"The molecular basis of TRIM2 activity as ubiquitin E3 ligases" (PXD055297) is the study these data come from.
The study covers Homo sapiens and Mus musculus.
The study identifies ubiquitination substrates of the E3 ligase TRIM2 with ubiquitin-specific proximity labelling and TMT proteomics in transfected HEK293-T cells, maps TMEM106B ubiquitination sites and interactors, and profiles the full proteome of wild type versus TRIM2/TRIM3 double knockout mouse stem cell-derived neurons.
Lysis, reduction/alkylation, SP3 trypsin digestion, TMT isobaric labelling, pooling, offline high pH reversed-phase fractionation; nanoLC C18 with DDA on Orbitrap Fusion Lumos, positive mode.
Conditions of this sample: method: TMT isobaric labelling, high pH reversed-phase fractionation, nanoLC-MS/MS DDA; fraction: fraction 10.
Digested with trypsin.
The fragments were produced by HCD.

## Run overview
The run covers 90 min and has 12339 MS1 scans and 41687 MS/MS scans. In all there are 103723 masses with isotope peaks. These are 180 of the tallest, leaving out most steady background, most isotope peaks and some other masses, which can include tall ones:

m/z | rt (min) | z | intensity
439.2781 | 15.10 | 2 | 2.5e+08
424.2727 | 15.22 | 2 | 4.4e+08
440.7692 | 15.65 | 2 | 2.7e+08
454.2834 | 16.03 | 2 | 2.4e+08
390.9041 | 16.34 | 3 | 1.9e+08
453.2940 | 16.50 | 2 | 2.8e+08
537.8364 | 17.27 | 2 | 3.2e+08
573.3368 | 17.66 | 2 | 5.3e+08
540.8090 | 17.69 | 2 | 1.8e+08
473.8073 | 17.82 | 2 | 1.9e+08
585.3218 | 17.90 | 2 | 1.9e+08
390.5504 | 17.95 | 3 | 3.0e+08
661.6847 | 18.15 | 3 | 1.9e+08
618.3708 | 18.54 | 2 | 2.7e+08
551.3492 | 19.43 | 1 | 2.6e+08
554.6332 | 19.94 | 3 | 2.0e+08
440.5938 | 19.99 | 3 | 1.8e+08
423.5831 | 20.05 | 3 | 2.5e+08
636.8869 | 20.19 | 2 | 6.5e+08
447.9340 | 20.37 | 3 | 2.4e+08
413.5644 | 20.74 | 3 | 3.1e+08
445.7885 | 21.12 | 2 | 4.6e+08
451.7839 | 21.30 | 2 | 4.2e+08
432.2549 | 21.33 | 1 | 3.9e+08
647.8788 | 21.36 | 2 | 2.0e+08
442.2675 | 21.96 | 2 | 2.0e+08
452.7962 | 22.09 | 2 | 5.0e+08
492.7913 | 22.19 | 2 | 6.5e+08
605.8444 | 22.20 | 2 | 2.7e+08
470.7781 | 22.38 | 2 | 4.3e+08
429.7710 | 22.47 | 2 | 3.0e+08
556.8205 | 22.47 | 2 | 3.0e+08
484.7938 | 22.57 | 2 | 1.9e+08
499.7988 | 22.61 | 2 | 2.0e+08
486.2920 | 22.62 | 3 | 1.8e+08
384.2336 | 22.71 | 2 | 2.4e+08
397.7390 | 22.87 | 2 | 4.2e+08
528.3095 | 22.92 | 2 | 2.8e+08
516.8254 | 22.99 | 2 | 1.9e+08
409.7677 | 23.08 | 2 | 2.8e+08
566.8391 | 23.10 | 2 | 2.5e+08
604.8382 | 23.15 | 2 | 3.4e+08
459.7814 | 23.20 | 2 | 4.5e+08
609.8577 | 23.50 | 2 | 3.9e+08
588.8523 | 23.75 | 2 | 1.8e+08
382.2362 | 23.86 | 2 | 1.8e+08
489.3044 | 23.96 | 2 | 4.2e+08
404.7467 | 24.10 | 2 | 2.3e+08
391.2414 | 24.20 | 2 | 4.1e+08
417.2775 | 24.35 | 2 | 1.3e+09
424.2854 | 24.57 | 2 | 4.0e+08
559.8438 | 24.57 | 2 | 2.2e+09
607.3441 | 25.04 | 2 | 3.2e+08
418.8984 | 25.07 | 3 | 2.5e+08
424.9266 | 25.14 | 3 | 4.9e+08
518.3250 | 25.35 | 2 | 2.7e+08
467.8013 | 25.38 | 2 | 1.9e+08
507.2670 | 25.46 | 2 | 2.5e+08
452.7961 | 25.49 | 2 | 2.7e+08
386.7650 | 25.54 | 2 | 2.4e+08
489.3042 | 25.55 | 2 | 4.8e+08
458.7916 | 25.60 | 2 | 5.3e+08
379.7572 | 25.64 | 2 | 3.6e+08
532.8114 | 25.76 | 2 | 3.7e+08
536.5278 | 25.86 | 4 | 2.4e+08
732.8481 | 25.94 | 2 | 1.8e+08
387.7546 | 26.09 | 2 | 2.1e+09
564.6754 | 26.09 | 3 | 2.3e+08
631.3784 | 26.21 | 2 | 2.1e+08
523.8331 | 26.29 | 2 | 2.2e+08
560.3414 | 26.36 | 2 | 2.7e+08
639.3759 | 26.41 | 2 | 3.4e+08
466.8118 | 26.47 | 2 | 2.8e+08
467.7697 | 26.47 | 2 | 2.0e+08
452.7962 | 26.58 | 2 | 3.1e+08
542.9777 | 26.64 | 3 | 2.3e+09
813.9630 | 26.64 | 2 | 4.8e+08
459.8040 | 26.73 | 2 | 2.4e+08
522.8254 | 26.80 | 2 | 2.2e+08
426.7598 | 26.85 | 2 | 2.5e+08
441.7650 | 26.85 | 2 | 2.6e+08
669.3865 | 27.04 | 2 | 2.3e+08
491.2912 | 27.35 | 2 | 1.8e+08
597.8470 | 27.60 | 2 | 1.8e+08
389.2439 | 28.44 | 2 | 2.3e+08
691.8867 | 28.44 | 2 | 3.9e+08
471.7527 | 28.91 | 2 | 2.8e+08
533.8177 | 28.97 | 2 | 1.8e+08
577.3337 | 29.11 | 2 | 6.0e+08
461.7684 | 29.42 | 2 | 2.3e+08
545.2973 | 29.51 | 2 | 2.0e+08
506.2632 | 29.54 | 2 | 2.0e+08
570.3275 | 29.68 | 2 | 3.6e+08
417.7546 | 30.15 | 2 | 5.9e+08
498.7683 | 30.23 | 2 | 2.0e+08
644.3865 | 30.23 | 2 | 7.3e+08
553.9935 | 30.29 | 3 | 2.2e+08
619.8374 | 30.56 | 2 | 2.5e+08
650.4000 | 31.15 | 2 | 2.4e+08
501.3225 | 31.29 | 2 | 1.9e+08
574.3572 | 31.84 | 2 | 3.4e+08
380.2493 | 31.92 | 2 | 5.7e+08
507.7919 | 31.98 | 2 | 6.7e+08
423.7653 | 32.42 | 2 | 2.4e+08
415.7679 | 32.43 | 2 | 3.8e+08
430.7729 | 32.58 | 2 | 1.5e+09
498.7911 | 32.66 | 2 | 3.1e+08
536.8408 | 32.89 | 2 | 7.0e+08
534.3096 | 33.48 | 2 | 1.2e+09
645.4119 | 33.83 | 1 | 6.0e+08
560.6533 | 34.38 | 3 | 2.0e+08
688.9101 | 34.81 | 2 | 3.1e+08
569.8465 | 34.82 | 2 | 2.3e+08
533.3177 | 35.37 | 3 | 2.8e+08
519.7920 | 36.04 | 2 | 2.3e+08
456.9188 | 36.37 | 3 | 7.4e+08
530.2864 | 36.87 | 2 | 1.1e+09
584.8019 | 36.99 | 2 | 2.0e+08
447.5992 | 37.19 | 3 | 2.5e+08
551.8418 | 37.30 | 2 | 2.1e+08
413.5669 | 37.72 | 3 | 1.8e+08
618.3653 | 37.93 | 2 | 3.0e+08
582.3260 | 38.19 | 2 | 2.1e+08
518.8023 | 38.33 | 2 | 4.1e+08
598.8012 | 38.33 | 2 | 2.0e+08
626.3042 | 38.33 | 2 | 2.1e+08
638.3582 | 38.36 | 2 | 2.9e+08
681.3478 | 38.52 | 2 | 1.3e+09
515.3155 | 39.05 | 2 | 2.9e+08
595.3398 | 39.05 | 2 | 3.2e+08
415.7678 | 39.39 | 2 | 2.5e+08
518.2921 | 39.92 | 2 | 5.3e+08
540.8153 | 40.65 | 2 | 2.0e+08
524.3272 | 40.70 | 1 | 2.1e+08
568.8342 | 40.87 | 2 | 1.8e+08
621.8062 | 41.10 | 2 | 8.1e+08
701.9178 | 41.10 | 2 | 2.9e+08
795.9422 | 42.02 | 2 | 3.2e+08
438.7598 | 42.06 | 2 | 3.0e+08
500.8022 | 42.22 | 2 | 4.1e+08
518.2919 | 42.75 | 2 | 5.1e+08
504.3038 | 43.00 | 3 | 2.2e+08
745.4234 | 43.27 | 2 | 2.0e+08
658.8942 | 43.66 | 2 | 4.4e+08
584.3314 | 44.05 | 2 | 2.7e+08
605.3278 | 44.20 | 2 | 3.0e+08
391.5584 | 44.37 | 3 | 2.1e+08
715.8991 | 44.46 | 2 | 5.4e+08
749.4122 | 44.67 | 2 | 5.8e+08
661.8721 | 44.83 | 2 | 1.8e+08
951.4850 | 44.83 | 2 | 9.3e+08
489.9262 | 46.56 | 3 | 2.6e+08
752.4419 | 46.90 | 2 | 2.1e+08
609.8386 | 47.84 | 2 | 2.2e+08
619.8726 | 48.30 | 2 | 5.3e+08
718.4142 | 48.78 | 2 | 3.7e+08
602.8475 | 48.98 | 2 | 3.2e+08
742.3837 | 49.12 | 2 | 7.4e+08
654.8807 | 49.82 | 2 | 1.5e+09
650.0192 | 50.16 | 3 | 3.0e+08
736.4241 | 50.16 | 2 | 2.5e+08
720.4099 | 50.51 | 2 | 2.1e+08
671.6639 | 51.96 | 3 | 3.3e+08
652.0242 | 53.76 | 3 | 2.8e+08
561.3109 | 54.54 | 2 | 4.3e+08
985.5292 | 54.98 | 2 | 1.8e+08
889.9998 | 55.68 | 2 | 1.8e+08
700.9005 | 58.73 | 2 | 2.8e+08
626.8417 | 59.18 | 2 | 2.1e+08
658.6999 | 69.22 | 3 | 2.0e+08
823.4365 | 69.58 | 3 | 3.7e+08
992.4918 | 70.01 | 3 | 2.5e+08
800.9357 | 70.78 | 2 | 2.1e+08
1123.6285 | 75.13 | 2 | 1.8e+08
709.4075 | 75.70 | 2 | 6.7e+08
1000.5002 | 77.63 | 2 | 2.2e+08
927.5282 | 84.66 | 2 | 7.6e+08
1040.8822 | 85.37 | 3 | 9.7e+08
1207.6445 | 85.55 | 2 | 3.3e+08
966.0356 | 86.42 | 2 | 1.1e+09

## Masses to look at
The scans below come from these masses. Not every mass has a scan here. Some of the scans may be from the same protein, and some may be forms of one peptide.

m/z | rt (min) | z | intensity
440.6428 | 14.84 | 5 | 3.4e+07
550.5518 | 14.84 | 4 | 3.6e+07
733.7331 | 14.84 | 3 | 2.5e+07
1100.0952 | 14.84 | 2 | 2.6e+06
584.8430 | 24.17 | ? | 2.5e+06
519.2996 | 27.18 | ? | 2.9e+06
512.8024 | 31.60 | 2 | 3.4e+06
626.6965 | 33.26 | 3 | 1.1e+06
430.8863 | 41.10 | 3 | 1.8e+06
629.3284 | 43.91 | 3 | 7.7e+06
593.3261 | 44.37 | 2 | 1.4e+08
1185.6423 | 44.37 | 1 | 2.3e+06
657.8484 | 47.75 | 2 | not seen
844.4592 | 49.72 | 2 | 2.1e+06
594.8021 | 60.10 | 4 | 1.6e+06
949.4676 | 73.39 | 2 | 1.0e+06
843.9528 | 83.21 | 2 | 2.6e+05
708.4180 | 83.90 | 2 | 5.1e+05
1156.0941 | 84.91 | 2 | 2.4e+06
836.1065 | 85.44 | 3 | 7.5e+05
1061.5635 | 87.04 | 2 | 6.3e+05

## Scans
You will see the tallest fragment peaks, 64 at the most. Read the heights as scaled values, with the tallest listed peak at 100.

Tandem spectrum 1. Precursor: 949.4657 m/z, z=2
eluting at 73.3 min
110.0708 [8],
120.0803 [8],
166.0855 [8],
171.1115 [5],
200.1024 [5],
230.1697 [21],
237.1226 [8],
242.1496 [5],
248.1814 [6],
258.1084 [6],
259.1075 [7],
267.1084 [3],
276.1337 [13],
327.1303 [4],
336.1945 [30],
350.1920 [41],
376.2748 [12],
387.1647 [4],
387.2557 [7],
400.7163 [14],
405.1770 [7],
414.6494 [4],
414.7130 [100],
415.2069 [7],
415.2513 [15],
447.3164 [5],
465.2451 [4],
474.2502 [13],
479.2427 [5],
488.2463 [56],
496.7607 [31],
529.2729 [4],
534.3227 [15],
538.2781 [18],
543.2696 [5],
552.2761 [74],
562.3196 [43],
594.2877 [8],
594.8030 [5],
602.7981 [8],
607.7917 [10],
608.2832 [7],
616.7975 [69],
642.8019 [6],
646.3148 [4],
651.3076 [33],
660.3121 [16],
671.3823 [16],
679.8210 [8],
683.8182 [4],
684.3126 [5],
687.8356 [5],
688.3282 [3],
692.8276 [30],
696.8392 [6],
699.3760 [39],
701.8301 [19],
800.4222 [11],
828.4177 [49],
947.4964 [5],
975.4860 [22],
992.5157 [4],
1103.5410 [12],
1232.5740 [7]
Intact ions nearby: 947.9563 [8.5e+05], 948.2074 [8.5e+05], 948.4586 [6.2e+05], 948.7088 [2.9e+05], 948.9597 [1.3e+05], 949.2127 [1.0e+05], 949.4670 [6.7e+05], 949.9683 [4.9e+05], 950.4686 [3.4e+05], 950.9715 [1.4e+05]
Peak identities: 110.0708 Imm-H, 120.0803 Imm-F, 166.0855 y1, 171.1115 int(IG), 200.1024 int(GAA), 230.1697 tag ion, 237.1226 y2, 242.1496 int(IGA), 258.1084 int(QE), 267.1084 int(HE), 276.1337 int(QF), 387.1647 int(EFQ-H2O), 387.2557 a2, 405.1770 int(EFQ), 415.2513 b2, 534.3227 a3, 543.2696 b7-H2O 2+, 552.2761 b7 2+, 562.3196 b3, 607.7917 b8-H2O 2+, 608.2832 b8-NH3 2+, 616.7975 b8 2+, 651.3076 b9-H2O 2+, 660.3121 b9 2+, 671.3823 a4, 699.3760 b4, 701.8301 b10-H2O 2+, 800.4222 a5, 828.4177 b5, 947.4964 a6, 975.4860 b6, 1103.5410 b7
Best match: [TMT6plex]-GQFHEFQESTIGAAF
P(correct): 99%
Other possibilities: none

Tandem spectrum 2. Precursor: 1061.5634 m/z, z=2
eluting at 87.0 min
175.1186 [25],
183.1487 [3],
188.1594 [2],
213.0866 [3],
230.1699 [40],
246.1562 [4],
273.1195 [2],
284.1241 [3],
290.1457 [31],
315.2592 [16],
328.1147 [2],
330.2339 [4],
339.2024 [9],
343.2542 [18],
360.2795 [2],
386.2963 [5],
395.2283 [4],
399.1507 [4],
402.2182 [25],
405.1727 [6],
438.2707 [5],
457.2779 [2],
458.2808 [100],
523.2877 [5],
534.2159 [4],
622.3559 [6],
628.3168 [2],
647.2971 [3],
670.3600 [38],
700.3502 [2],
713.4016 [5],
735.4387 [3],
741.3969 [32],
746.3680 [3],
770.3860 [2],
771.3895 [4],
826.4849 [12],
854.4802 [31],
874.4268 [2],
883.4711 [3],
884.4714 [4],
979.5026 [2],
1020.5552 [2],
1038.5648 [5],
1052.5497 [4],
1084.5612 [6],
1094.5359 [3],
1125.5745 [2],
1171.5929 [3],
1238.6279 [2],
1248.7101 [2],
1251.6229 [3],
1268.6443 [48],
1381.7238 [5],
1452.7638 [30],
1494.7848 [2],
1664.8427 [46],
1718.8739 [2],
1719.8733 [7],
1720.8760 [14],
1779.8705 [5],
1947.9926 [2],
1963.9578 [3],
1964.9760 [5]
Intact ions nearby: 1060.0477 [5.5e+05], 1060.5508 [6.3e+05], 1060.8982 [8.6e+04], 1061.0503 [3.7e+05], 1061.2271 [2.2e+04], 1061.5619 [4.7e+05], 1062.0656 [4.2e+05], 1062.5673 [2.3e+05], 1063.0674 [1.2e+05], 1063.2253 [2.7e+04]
Peak identities: 175.1186 y1, 213.0866 int(DP), 230.1699 tag ion, 273.1195 y2-NH3, 284.1241 int(PDA), 290.1457 y2, 315.2592 a1, 328.1147 int(DPD), 339.2024 int(PIQ), 343.2542 b1, 395.2283 int(IPSP), 399.1507 int(DPDA), 405.1727 y3, 438.2707 int(PIQV), 458.2808 b2, 523.2877 int(PSPIQ), 534.2159 y4, 622.3559 int(PSPIQV), 647.2971 y5, 670.3600 b4, 713.4016 a5, 741.3969 b5, 746.3680 y6, 826.4849 a6, 854.4802 b6, 874.4268 y7, 1020.5552 b8-H2O, 1038.5648 b8, 1052.5497 precursor-H2O 2+, 1084.5612 y9, 1171.5929 y10, 1248.7101 b10, 1251.6229 y11-NH3, 1268.6443 y11, 1381.7238 y12, 1452.7638 y13, 1664.8427 y15, 1779.8705 y16, 1947.9926 b16
Best match: [TMT6plex]-LDPDAIPSPIQVIEDDR
P(correct): 50%
Other possibilities: [TMT6plex]-IDPDAIPSPIQVIEDDR (50%)

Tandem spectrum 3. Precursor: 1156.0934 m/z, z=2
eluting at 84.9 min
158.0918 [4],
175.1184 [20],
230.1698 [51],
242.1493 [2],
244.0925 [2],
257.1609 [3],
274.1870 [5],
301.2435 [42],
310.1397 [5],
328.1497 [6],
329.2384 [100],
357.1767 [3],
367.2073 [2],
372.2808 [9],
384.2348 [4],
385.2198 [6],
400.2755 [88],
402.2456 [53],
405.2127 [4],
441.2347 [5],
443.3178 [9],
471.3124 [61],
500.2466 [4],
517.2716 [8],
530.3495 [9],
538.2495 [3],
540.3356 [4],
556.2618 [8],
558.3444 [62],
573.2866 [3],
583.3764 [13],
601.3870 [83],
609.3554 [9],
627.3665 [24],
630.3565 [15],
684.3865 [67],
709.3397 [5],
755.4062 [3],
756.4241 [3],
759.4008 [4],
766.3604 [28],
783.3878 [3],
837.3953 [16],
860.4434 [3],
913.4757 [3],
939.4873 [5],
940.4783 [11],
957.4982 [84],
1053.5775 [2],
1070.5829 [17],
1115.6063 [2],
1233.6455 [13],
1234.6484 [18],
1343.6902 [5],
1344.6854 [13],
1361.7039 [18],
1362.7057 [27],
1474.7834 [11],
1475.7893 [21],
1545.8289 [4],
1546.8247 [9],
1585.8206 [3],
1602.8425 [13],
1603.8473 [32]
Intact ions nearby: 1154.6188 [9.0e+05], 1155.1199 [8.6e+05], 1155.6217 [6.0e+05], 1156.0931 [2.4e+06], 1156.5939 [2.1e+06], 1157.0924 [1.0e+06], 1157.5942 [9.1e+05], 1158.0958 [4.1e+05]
Peak identities: 158.0918 y1-NH3, 175.1184 y1, 230.1698 tag ion, 242.1493 int(IQ), 244.0925 int(DQ), 257.1609 y2-NH3, 274.1870 y2, 301.2435 a1, 310.1397 int(PTE-H2O), 328.1497 int(PTE), 329.2384 b1, 357.1767 int(LDQ), 372.2808 a2, 384.2348 y3-H2O, 385.2198 y3-NH3, 400.2755 b2, 402.2456 y3, 405.2127 int(IQY), 441.2347 int(IPTE), 443.3178 a3, 471.3124 b3, 500.2466 y4-NH3, 517.2716 y4, 530.3495 a4, 540.3356 b4-H2O, 556.2618 int(PTELD), 558.3444 b4, 630.3565 y5, 709.3397 b5, 759.4008 y6, 766.3604 b6, 837.3953 b7, 860.4434 y7, 939.4873 y8-H2O, 940.4783 y8-NH3, 957.4982 y8, 1070.5829 y9, 1233.6455 y10, 1234.6484 y10 M+1, 1343.6902 y11-H2O, 1344.6854 y11-NH3, 1361.7039 y11, 1362.7057 y11 M+1, 1474.7834 y12, 1545.8289 y13, 1585.8206 y14-NH3, 1602.8425 y14
Best match: [TMT6plex]-VAASC[Trioxidation]GAIQYIPTELDQVR
P(correct): 90%
Other possibilities: none

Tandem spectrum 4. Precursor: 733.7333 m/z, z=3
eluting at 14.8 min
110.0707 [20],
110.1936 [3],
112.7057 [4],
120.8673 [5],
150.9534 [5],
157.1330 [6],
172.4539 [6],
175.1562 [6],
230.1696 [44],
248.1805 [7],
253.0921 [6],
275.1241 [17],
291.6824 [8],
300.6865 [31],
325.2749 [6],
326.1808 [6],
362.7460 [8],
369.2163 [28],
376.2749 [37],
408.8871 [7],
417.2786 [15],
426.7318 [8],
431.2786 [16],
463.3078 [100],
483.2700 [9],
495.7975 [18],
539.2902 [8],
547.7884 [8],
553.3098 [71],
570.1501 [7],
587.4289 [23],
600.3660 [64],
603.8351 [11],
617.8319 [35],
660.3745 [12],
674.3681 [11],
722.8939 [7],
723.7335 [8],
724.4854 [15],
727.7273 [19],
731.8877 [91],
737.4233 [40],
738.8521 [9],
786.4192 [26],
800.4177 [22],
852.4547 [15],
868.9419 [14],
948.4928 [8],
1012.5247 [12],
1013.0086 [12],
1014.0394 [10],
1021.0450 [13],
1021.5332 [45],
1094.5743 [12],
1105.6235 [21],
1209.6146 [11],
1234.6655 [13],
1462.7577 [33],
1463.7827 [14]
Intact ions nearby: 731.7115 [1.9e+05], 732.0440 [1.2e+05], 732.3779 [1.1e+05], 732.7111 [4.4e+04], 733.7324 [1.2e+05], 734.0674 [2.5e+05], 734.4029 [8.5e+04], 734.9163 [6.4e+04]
Peak identities: 110.0707 Imm-H, 230.1696 tag ion, 253.0921 int(DH), 275.1241 int(HH), 291.6824 y3-H2O 2+, 300.6865 y3 2+, 362.7460 b2 2+, 369.2163 y4 2+, 376.2749 y1, 426.7318 y5 2+, 431.2786 b3 2+, 463.3078 y2, 483.2700 y6 2+, 495.7975 b4 2+, 547.7884 y7 2+, 553.3098 b5 2+, 587.4289 b1, 600.3660 y3, 617.8319 b6 2+, 674.3681 b7 2+, 724.4854 b2, 727.7273 precursor-H2O 3+, 731.8877 b8 2+, 737.4233 y4, 800.4177 b9 2+, 852.4547 y5, 868.9419 b10 2+, 1094.5743 y7, 1105.6235 b5, 1209.6146 y8, 1234.6655 b6, 1462.7577 b8
Best match: [TMT6plex]-K[TMT6plex]HHEDEIDHHSK[TMT6plex]
P(correct): 99%
Other possibilities: none

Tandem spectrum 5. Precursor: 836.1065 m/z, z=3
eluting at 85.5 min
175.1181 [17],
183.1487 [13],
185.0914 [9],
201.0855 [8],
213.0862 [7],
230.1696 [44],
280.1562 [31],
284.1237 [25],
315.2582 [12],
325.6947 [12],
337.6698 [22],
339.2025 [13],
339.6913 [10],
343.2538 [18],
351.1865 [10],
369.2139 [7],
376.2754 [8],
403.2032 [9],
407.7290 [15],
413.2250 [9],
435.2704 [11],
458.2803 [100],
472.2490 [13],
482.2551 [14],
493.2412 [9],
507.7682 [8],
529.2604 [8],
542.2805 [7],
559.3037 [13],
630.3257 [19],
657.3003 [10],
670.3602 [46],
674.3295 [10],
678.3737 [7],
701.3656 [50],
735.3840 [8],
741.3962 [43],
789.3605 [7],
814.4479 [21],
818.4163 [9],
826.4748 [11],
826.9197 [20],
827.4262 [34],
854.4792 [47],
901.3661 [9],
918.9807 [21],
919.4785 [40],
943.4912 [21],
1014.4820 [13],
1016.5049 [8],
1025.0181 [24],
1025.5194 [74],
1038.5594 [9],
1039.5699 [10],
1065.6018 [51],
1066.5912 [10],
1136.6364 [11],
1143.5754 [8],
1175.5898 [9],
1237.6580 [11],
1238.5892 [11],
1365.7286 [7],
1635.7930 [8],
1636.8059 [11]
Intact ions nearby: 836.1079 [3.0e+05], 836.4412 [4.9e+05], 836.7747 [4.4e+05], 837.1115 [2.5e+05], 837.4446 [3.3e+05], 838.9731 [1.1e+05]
Peak identities: 175.1181 y1, 185.0914 int(PS), 213.0862 int(DP), 230.1696 tag ion, 280.1562 y4 2+, 284.1237 int(PDA), 315.2582 a1, 337.6698 y5 2+, 339.2025 int(PIQ), 343.2538 b1, 369.2139 int(AIPS), 403.2032 y3, 458.2803 b2, 542.2805 y4-NH3, 559.3037 y4, 657.3003 y5-NH3, 670.3602 b4, 674.3295 y5, 741.3962 b5, 789.3605 y6, 826.9197 y14 2+, 827.4262 y14 2+ M+1, 854.4792 b6, 901.3661 y7-NH3, 918.9807 y16 2+, 919.4785 y16 2+ M+1, 1016.5049 y18-NH3 2+, 1025.0181 y18 2+, 1038.5594 b8, 1039.5699 b8 M+1, 1635.7930 y14-NH3, 1636.8059 y14-NH3 M+1
Best match: [TMT6plex]-LDPDAIPSPIQVIEDDRNNR
P(correct): 50%
Other possibilities: [TMT6plex]-IDPDAIPSPIQVIEDDRNNR (50%)

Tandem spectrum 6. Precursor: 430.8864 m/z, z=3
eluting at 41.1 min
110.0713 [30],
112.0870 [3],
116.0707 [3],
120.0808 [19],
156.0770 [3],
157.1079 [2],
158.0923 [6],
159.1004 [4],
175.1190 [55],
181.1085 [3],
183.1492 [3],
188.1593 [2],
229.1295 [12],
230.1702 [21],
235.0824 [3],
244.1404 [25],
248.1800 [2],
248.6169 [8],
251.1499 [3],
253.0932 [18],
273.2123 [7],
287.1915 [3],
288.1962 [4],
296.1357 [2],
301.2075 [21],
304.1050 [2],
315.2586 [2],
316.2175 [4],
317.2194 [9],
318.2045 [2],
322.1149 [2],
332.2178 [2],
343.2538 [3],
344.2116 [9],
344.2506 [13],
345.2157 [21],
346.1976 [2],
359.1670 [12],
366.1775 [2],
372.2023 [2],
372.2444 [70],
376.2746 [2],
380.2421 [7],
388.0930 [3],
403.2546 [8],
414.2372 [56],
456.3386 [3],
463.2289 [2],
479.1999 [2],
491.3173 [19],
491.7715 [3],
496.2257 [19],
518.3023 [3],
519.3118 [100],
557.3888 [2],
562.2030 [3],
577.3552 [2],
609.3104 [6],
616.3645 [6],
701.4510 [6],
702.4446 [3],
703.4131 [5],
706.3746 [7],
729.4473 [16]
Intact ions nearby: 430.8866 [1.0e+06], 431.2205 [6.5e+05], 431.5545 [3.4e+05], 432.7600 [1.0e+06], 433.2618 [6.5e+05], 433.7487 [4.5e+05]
Peak identities: no assignments
Best match: no confident match

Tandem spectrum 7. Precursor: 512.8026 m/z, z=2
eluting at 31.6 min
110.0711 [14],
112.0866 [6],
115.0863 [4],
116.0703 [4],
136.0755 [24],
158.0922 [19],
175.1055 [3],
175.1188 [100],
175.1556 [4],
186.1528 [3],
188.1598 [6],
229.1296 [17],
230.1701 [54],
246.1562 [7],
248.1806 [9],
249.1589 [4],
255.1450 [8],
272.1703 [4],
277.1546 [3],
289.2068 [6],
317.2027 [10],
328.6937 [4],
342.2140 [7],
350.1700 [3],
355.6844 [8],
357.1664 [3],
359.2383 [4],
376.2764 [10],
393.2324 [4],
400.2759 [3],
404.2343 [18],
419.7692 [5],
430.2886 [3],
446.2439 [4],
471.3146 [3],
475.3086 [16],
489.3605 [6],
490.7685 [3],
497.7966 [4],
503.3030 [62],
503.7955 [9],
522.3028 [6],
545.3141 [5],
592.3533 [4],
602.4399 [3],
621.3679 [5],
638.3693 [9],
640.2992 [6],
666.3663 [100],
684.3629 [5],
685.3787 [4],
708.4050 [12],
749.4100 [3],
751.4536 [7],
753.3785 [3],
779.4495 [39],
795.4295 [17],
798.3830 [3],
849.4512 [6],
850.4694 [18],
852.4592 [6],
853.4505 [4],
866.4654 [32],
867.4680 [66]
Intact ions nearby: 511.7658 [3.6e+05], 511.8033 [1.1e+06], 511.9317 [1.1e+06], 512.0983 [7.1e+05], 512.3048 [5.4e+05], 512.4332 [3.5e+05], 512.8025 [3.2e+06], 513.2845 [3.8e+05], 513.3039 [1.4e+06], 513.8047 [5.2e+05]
Peak identities: 112.0866 Imm-R-NH3, 136.0755 Imm-Y, 158.0922 y1-NH3, 175.1188 y1, 229.1296 y2-NH3, 230.1701 tag ion, 246.1562 y2, 249.1589 int(YL-CO), 277.1546 int(YL), 289.2068 a1, 317.2027 b1, 342.2140 y3-NH3, 350.1700 int(SVY), 359.2383 y3, 404.2343 b2, 475.3086 a3, 503.3030 b3, 503.7955 precursor-H2O 2+, 522.3028 y4, 621.3679 y5, 638.3693 a4, 666.3663 b4, 708.4050 y6, 751.4536 a5, 779.4495 b5
Best match: [TMT6plex]-SSVYLAR
P(correct): 99%
Other possibilities: none

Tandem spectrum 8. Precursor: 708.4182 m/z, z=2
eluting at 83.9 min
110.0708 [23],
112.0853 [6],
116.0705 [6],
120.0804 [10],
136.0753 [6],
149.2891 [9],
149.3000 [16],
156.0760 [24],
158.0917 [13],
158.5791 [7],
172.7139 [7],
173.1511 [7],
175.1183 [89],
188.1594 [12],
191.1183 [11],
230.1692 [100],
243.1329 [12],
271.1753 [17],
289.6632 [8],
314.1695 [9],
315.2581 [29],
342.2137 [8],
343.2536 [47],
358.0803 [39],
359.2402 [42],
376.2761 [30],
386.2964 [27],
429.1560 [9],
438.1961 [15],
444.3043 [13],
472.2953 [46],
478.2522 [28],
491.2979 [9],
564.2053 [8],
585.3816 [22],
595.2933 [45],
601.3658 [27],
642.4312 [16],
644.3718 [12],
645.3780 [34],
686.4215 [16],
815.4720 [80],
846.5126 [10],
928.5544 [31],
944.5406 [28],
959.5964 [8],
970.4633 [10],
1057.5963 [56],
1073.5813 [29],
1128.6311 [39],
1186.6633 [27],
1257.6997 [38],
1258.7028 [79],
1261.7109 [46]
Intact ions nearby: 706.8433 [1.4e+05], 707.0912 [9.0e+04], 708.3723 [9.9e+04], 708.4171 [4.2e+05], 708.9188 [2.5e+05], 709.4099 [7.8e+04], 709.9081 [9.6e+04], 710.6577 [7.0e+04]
Peak identities: 112.0853 Imm-R-NH3, 158.0917 y1-NH3, 175.1183 y1, 230.1692 tag ion, 243.1329 int(EL), 271.1753 y2-NH3, 314.1695 int(LEA), 315.2581 a1, 342.2137 y3-NH3, 343.2536 b1, 359.2402 y3, 444.3043 a2, 472.2953 b2, 585.3816 b3, 601.3658 y5, 686.4215 b4, 815.4720 b5, 928.5544 b6, 944.5406 y8, 1057.5963 b7, 1073.5813 y9, 1128.6311 b8
Best match: [TMT6plex]-LELTELEAIR
P(correct): 99%
Other possibilities: none

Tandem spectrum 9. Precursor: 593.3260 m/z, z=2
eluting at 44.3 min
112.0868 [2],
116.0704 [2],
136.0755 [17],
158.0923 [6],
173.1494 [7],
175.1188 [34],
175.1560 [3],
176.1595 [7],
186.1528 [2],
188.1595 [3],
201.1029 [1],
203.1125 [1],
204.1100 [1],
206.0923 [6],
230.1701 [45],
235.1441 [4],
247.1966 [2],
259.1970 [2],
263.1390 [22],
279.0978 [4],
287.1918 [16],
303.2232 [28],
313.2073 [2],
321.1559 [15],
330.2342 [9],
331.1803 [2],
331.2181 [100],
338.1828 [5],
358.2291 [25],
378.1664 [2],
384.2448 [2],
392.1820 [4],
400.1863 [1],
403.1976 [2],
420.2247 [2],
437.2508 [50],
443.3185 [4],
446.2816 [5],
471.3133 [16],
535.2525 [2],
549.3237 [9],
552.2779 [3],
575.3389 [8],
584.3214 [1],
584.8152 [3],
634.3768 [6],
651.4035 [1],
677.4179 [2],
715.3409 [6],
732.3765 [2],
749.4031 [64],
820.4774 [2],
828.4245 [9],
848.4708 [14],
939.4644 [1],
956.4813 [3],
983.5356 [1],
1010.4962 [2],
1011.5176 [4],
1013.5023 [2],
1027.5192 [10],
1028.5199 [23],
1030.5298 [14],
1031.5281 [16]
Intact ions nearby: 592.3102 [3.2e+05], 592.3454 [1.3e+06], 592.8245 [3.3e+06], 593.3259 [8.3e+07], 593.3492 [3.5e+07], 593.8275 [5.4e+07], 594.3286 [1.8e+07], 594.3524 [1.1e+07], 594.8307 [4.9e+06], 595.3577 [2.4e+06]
Peak identities: 112.0868 Imm-R-NH3, 136.0755 Imm-Y, 158.0923 y1-NH3, 175.1188 y1, 230.1701 tag ion, 235.1441 int(VY-CO), 263.1390 int(VY), 279.0978 int(YD), 321.1559 y2-NH3, 330.2342 a1, 338.1828 y2, 358.2291 b1, 378.1664 int(YDV), 392.1820 int(IYD), 420.2247 y3-NH3, 437.2508 y3, 443.3185 a2, 471.3133 b2, 535.2525 y4-NH3, 552.2779 y4, 584.3214 precursor-H2O 2+, 584.8152 precursor-NH3 2+, 634.3768 b3, 715.3409 y5, 732.3765 b4-NH3, 749.4031 b4, 820.4774 a5, 828.4245 y6, 848.4708 b5
Best match: [TMT6plex]-QIYDVYR
P(correct): 99%
Other possibilities: none

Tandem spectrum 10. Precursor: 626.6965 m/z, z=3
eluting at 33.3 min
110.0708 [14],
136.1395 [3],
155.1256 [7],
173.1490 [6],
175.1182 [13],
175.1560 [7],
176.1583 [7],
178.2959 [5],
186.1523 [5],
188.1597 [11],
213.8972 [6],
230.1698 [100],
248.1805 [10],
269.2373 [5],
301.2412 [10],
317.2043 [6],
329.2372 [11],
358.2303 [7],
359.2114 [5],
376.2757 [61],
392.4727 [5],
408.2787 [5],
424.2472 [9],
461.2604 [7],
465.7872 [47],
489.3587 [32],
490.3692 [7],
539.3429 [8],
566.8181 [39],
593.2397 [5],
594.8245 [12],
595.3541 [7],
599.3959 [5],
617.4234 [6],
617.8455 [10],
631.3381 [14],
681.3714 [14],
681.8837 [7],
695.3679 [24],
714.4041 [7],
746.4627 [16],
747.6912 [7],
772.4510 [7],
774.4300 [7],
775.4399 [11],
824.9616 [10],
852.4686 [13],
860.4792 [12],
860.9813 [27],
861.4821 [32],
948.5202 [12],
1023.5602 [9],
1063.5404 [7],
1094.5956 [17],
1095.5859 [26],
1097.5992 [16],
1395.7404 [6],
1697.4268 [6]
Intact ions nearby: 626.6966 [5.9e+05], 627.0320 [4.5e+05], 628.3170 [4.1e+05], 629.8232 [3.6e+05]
Peak identities: 230.1698 tag ion, 301.2412 a1, 329.2372 b1, 376.2757 y1, 408.2787 b3 2+, 465.7872 b4 2+, 489.3587 y2, 566.8181 b6 2+, 617.4234 y3, 631.3381 b7 2+, 695.3679 b8 2+, 746.4627 y4, 775.4399 y9 2+, 861.4821 y5, 948.5202 y6, 1063.5404 y7
Best match: [TMT6plex]-VK[TMT6plex]EDSDEQIK[TMT6plex]
P(correct): 99%
Other possibilities: none

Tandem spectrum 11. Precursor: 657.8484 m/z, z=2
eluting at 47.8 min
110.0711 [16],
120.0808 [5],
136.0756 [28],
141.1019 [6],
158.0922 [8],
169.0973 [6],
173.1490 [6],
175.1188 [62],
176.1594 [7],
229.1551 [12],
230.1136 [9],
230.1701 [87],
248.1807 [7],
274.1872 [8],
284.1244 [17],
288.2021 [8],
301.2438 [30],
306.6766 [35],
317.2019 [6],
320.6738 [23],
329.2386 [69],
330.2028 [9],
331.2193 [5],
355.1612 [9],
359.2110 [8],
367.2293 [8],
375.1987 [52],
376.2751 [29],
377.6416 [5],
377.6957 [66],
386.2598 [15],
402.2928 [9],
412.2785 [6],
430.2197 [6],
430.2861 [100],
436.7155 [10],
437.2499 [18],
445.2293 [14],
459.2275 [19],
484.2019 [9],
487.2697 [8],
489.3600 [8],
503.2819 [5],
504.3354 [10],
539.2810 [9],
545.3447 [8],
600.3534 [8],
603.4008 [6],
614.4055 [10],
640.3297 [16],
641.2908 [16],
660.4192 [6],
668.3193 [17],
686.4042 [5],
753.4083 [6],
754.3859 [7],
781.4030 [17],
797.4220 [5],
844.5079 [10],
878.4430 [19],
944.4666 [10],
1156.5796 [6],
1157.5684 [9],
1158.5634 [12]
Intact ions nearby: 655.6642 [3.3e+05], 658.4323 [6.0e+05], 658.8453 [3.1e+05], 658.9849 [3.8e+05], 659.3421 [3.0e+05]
Compared with scan 9, this peptide measures about 129.04 Da heavier. The peaks in common include scan 9's y1 and y3. Moved by the same mass: scan 9's b1 to 487.2697 (b2 here), b2 to 600.3534 (b3 here), b4 to 878.4430 (b5 here).
Peak identities: 136.0756 Imm-Y, 158.0922 y1-NH3, 175.1188 y1, 230.1701 tag ion, 331.2193 a1, 359.2110 b1, 437.2499 y3, 487.2697 b2, 600.3534 b3, 878.4430 b5
Best match: [TMT6plex]-EQIYDVYR
P(correct): 95%
Other possibilities: none

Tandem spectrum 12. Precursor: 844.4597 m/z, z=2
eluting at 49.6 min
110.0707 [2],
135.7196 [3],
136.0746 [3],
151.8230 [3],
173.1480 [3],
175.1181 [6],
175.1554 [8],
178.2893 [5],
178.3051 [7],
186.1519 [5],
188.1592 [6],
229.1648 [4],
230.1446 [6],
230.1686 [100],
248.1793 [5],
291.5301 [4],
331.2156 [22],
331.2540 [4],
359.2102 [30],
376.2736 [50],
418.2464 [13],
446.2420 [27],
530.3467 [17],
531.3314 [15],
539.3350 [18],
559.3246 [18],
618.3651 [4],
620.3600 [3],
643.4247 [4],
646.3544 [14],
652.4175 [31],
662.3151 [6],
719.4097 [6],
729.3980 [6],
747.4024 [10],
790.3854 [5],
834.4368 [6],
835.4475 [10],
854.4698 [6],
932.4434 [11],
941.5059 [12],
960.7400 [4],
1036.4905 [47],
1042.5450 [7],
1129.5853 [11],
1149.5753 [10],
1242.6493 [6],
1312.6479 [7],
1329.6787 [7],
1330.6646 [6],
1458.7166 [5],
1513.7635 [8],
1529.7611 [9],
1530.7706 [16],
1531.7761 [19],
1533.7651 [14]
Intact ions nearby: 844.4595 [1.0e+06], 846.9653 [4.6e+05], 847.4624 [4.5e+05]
Peak identities: 136.0746 Imm-Y, 230.1686 tag ion, 331.2156 a1, 359.2102 b1, 376.2736 y1, 418.2464 a2, 446.2420 b2, 531.3314 a3, 539.3350 y2, 559.3246 b3, 618.3651 a4, 646.3544 b4, 652.4175 y3, 719.4097 a5, 729.3980 b5-H2O, 747.4024 b5, 834.4368 b6, 835.4475 precursor-H2O 2+, 854.4698 y5, 941.5059 y6, 1036.4905 b8, 1042.5450 y7, 1129.5853 y8, 1149.5753 b9, 1312.6479 b10
Best match: [TMT6plex]-ESLSTSSDLYK[TMT6plex]
P(correct): 99%
Other possibilities: none

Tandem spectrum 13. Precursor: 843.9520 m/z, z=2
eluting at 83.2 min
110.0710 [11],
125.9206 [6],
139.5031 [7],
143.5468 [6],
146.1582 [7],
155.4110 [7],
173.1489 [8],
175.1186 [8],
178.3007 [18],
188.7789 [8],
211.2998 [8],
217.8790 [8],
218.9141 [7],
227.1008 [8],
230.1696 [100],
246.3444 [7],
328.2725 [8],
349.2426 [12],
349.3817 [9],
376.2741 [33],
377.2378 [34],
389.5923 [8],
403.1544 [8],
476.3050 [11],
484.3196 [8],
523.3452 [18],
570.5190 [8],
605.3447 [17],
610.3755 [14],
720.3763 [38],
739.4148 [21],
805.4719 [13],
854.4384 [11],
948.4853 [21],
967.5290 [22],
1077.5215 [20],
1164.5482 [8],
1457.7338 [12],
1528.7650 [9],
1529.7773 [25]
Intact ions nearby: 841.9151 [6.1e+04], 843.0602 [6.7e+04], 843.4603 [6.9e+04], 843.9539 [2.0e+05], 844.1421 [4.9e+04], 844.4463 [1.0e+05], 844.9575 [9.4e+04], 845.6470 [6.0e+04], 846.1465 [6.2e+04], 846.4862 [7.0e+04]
Peak identities: 230.1696 tag ion, 349.2426 a1, 376.2741 y1, 377.2378 b1, 476.3050 b2, 523.3452 y2, 605.3447 b3, 610.3755 y3, 720.3763 b4, 739.4148 y4, 854.4384 y5, 948.4853 b6, 967.5290 y6, 1077.5215 b7, 1164.5482 b8
Best match: [TMT6plex]-FVEDLDESFK[TMT6plex]
P(correct): 99%
Other possibilities: none

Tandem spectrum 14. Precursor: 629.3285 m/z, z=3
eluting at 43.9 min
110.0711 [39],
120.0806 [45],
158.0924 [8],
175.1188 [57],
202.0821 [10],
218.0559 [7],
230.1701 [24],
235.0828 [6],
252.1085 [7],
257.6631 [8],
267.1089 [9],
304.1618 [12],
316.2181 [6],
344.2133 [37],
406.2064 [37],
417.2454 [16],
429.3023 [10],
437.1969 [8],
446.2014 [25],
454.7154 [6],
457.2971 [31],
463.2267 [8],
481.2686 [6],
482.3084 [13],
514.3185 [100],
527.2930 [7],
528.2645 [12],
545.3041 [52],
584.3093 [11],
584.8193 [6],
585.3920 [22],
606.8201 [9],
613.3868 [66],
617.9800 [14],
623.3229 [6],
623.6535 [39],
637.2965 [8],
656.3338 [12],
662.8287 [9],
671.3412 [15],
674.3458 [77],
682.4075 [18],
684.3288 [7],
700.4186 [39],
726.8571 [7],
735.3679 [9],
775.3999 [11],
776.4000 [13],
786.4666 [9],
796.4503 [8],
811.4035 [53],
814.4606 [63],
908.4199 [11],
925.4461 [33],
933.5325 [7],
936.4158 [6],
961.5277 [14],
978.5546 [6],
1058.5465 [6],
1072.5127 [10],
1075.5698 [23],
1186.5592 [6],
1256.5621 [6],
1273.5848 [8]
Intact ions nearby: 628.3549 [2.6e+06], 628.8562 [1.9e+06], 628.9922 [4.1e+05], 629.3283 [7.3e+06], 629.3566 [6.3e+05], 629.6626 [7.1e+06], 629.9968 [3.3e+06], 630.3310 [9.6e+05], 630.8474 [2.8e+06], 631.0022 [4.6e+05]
Peak identities: 110.0711 Imm-H, 120.0806 Imm-F, 158.0924 y1-NH3, 175.1188 y1, 202.0821 int(SN), 230.1701 tag ion, 252.1085 int(NH), 267.1089 int(HE), 304.1618 y2, 316.2181 a1, 344.2133 b1, 406.2064 y6 2+, 417.2454 y3, 429.3023 a2, 454.7154 y7-NH3 2+, 457.2971 b2, 463.2267 y7 2+, 514.3185 b3, 527.2930 y4-H2O, 545.3041 y4, 585.3920 a4, 606.8201 b9 2+, 613.3868 b4, 623.3229 precursor-H2O 3+, 623.6535 precursor-NH3 3+, 637.2965 y10 2+, 656.3338 y5-H2O, 662.8287 b10-NH3 2+, 671.3412 b10 2+, 674.3458 y5, 682.4075 b5-H2O, 700.4186 b5, 726.8571 b11-NH3 2+, 735.3679 b11 2+, 786.4666 a6, 796.4503 b6-H2O, 811.4035 y6, 814.4606 b6, 908.4199 y7-NH3, 925.4461 y7, 933.5325 a7, 961.5277 b7, 1058.5465 b8-NH3, 1072.5127 y8, 1075.5698 b8, 1186.5592 y9, 1256.5621 y10-NH3, 1273.5848 y10
Best match: [TMT6plex]-NLGVSNFNHEQLER
P(correct): 65%
Other possibilities: [TMT6plex]-NIGVSNFNHEQLER (30%)

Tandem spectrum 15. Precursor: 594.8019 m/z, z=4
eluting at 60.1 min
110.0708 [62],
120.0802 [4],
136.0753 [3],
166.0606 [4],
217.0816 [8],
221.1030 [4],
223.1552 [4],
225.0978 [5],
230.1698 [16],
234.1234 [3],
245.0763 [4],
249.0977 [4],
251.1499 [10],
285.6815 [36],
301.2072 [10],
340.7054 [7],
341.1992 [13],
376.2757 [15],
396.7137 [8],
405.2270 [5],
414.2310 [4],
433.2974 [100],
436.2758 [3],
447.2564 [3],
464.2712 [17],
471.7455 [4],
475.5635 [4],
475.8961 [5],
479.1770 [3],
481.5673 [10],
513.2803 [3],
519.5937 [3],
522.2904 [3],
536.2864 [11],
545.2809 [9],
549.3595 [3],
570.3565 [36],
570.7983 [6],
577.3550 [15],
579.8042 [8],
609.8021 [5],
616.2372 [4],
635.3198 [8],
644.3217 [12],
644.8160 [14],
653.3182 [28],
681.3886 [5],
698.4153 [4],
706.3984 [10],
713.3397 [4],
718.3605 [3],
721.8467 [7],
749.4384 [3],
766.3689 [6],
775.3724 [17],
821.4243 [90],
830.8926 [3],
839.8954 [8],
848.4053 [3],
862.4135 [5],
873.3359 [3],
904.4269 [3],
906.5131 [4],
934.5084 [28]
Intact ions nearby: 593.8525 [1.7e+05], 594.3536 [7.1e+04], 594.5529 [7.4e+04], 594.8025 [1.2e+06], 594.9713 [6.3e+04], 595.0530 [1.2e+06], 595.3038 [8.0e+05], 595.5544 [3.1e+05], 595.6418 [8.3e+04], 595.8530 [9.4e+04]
Peak identities: 110.0708 Imm-H, 120.0802 Imm-F, 136.0753 Imm-Y, 217.0816 int(SE), 223.1552 int(LH-CO), 225.0978 int(HS), 230.1698 tag ion, 245.0763 int(ED), 251.1499 int(LH), 285.6815 y3 2+, 301.2072 b1, 341.1992 y4-NH3 2+, 376.2757 y1, 405.2270 y5-H2O 2+, 414.2310 y5 2+, 433.2974 y2, 436.2758 a2, 464.2712 b2, 471.7455 y6 2+, 479.1770 int(SEFD), 481.5673 y10 3+, 536.2864 b7 2+, 545.2809 y7 2+, 549.3595 a3, 570.3565 y3, 570.7983 b8-H2O 2+, 577.3550 b3, 579.8042 b8 2+, 609.8021 y8 2+, 635.3198 b9-H2O 2+, 644.3217 b9 2+, 653.3182 y9 2+, 681.3886 y4-NH3, 698.4153 y4, 706.3984 b4, 713.3397 y10-NH3 2+, 721.8467 y10 2+, 766.3689 b11-H2O 2+, 775.3724 b11 2+, 821.4243 b5, 830.8926 b12-H2O 2+, 839.8954 b12 2+, 906.5131 a6, 934.5084 b6
Best match: [TMT6plex]-AYLEDLHSEFDEQHGK[TMT6plex]
P(correct): 99%
Other possibilities: none

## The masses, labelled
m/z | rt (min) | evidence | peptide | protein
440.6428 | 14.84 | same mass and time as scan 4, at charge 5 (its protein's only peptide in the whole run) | [TMT6plex]-K[TMT6plex]HHEDEIDHHSK[TMT6plex] | Atp5if1 (rests on one peptide)
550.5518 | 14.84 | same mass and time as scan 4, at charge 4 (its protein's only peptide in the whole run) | [TMT6plex]-K[TMT6plex]HHEDEIDHHSK[TMT6plex] | Atp5if1 (rests on one peptide)
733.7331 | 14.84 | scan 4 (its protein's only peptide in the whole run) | [TMT6plex]-K[TMT6plex]HHEDEIDHHSK[TMT6plex] | Atp5if1 (rests on one peptide)
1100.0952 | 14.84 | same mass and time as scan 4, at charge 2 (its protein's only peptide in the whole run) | [TMT6plex]-K[TMT6plex]HHEDEIDHHSK[TMT6plex] | Atp5if1 (rests on one peptide)
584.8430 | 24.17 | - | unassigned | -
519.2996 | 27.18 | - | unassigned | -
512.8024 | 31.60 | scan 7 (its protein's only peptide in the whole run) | [TMT6plex]-SSVYLAR | Tpst2 (rests on one peptide)
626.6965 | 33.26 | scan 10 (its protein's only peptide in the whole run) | [TMT6plex]-VK[TMT6plex]EDSDEQIK[TMT6plex] | Uaca (rests on one peptide)
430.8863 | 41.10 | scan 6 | unassigned | -
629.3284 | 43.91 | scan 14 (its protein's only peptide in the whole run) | [TMT6plex]-NLGVSNFNHEQLER (I or L uncertain) | Akr1e2 (rests on one peptide)
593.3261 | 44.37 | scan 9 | [TMT6plex]-QIYDVYR | Eif4a3
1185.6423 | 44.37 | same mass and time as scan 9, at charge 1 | [TMT6plex]-QIYDVYR | Eif4a3
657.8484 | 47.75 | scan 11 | [TMT6plex]-EQIYDVYR | Eif4a3
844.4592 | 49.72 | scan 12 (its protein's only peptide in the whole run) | [TMT6plex]-ESLSTSSDLYK[TMT6plex] | Pum2 (rests on one peptide)
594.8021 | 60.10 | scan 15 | [TMT6plex]-AYLEDLHSEFDEQHGK[TMT6plex] | Sec22b
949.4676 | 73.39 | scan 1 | [TMT6plex]-GQFHEFQESTIGAAF | Rab5a
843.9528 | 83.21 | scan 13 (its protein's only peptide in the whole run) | [TMT6plex]-FVEDLDESFK[TMT6plex] | TMX3 (rests on one peptide)
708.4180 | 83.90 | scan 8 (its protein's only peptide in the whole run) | [TMT6plex]-LELTELEAIR | Tbc1d2b (rests on one peptide)
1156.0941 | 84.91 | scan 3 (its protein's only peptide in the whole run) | [TMT6plex]-VAASC[Trioxidation]GAIQYIPTELDQVR | Eif3m (rests on one peptide)
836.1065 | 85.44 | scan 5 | [TMT6plex]-LDPDAIPSPIQVIEDDRNNR (I or L uncertain) | Sec24c
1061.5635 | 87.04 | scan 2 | [TMT6plex]-LDPDAIPSPIQVIEDDR (I or L uncertain) | Sec24c

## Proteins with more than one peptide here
- Scans 2 and 5: 2 peptides of SEC24 homolog C, COPII coat complex component (Sec24c, G3X972). These scans cover residues 323-342 of its 1096 residues.
- Scans 9 and 11: 2 peptides of Eukaryotic initiation factor 4A-III (Eif4a3, Q91VC3). These scans cover residues 199-206 of its 411 residues.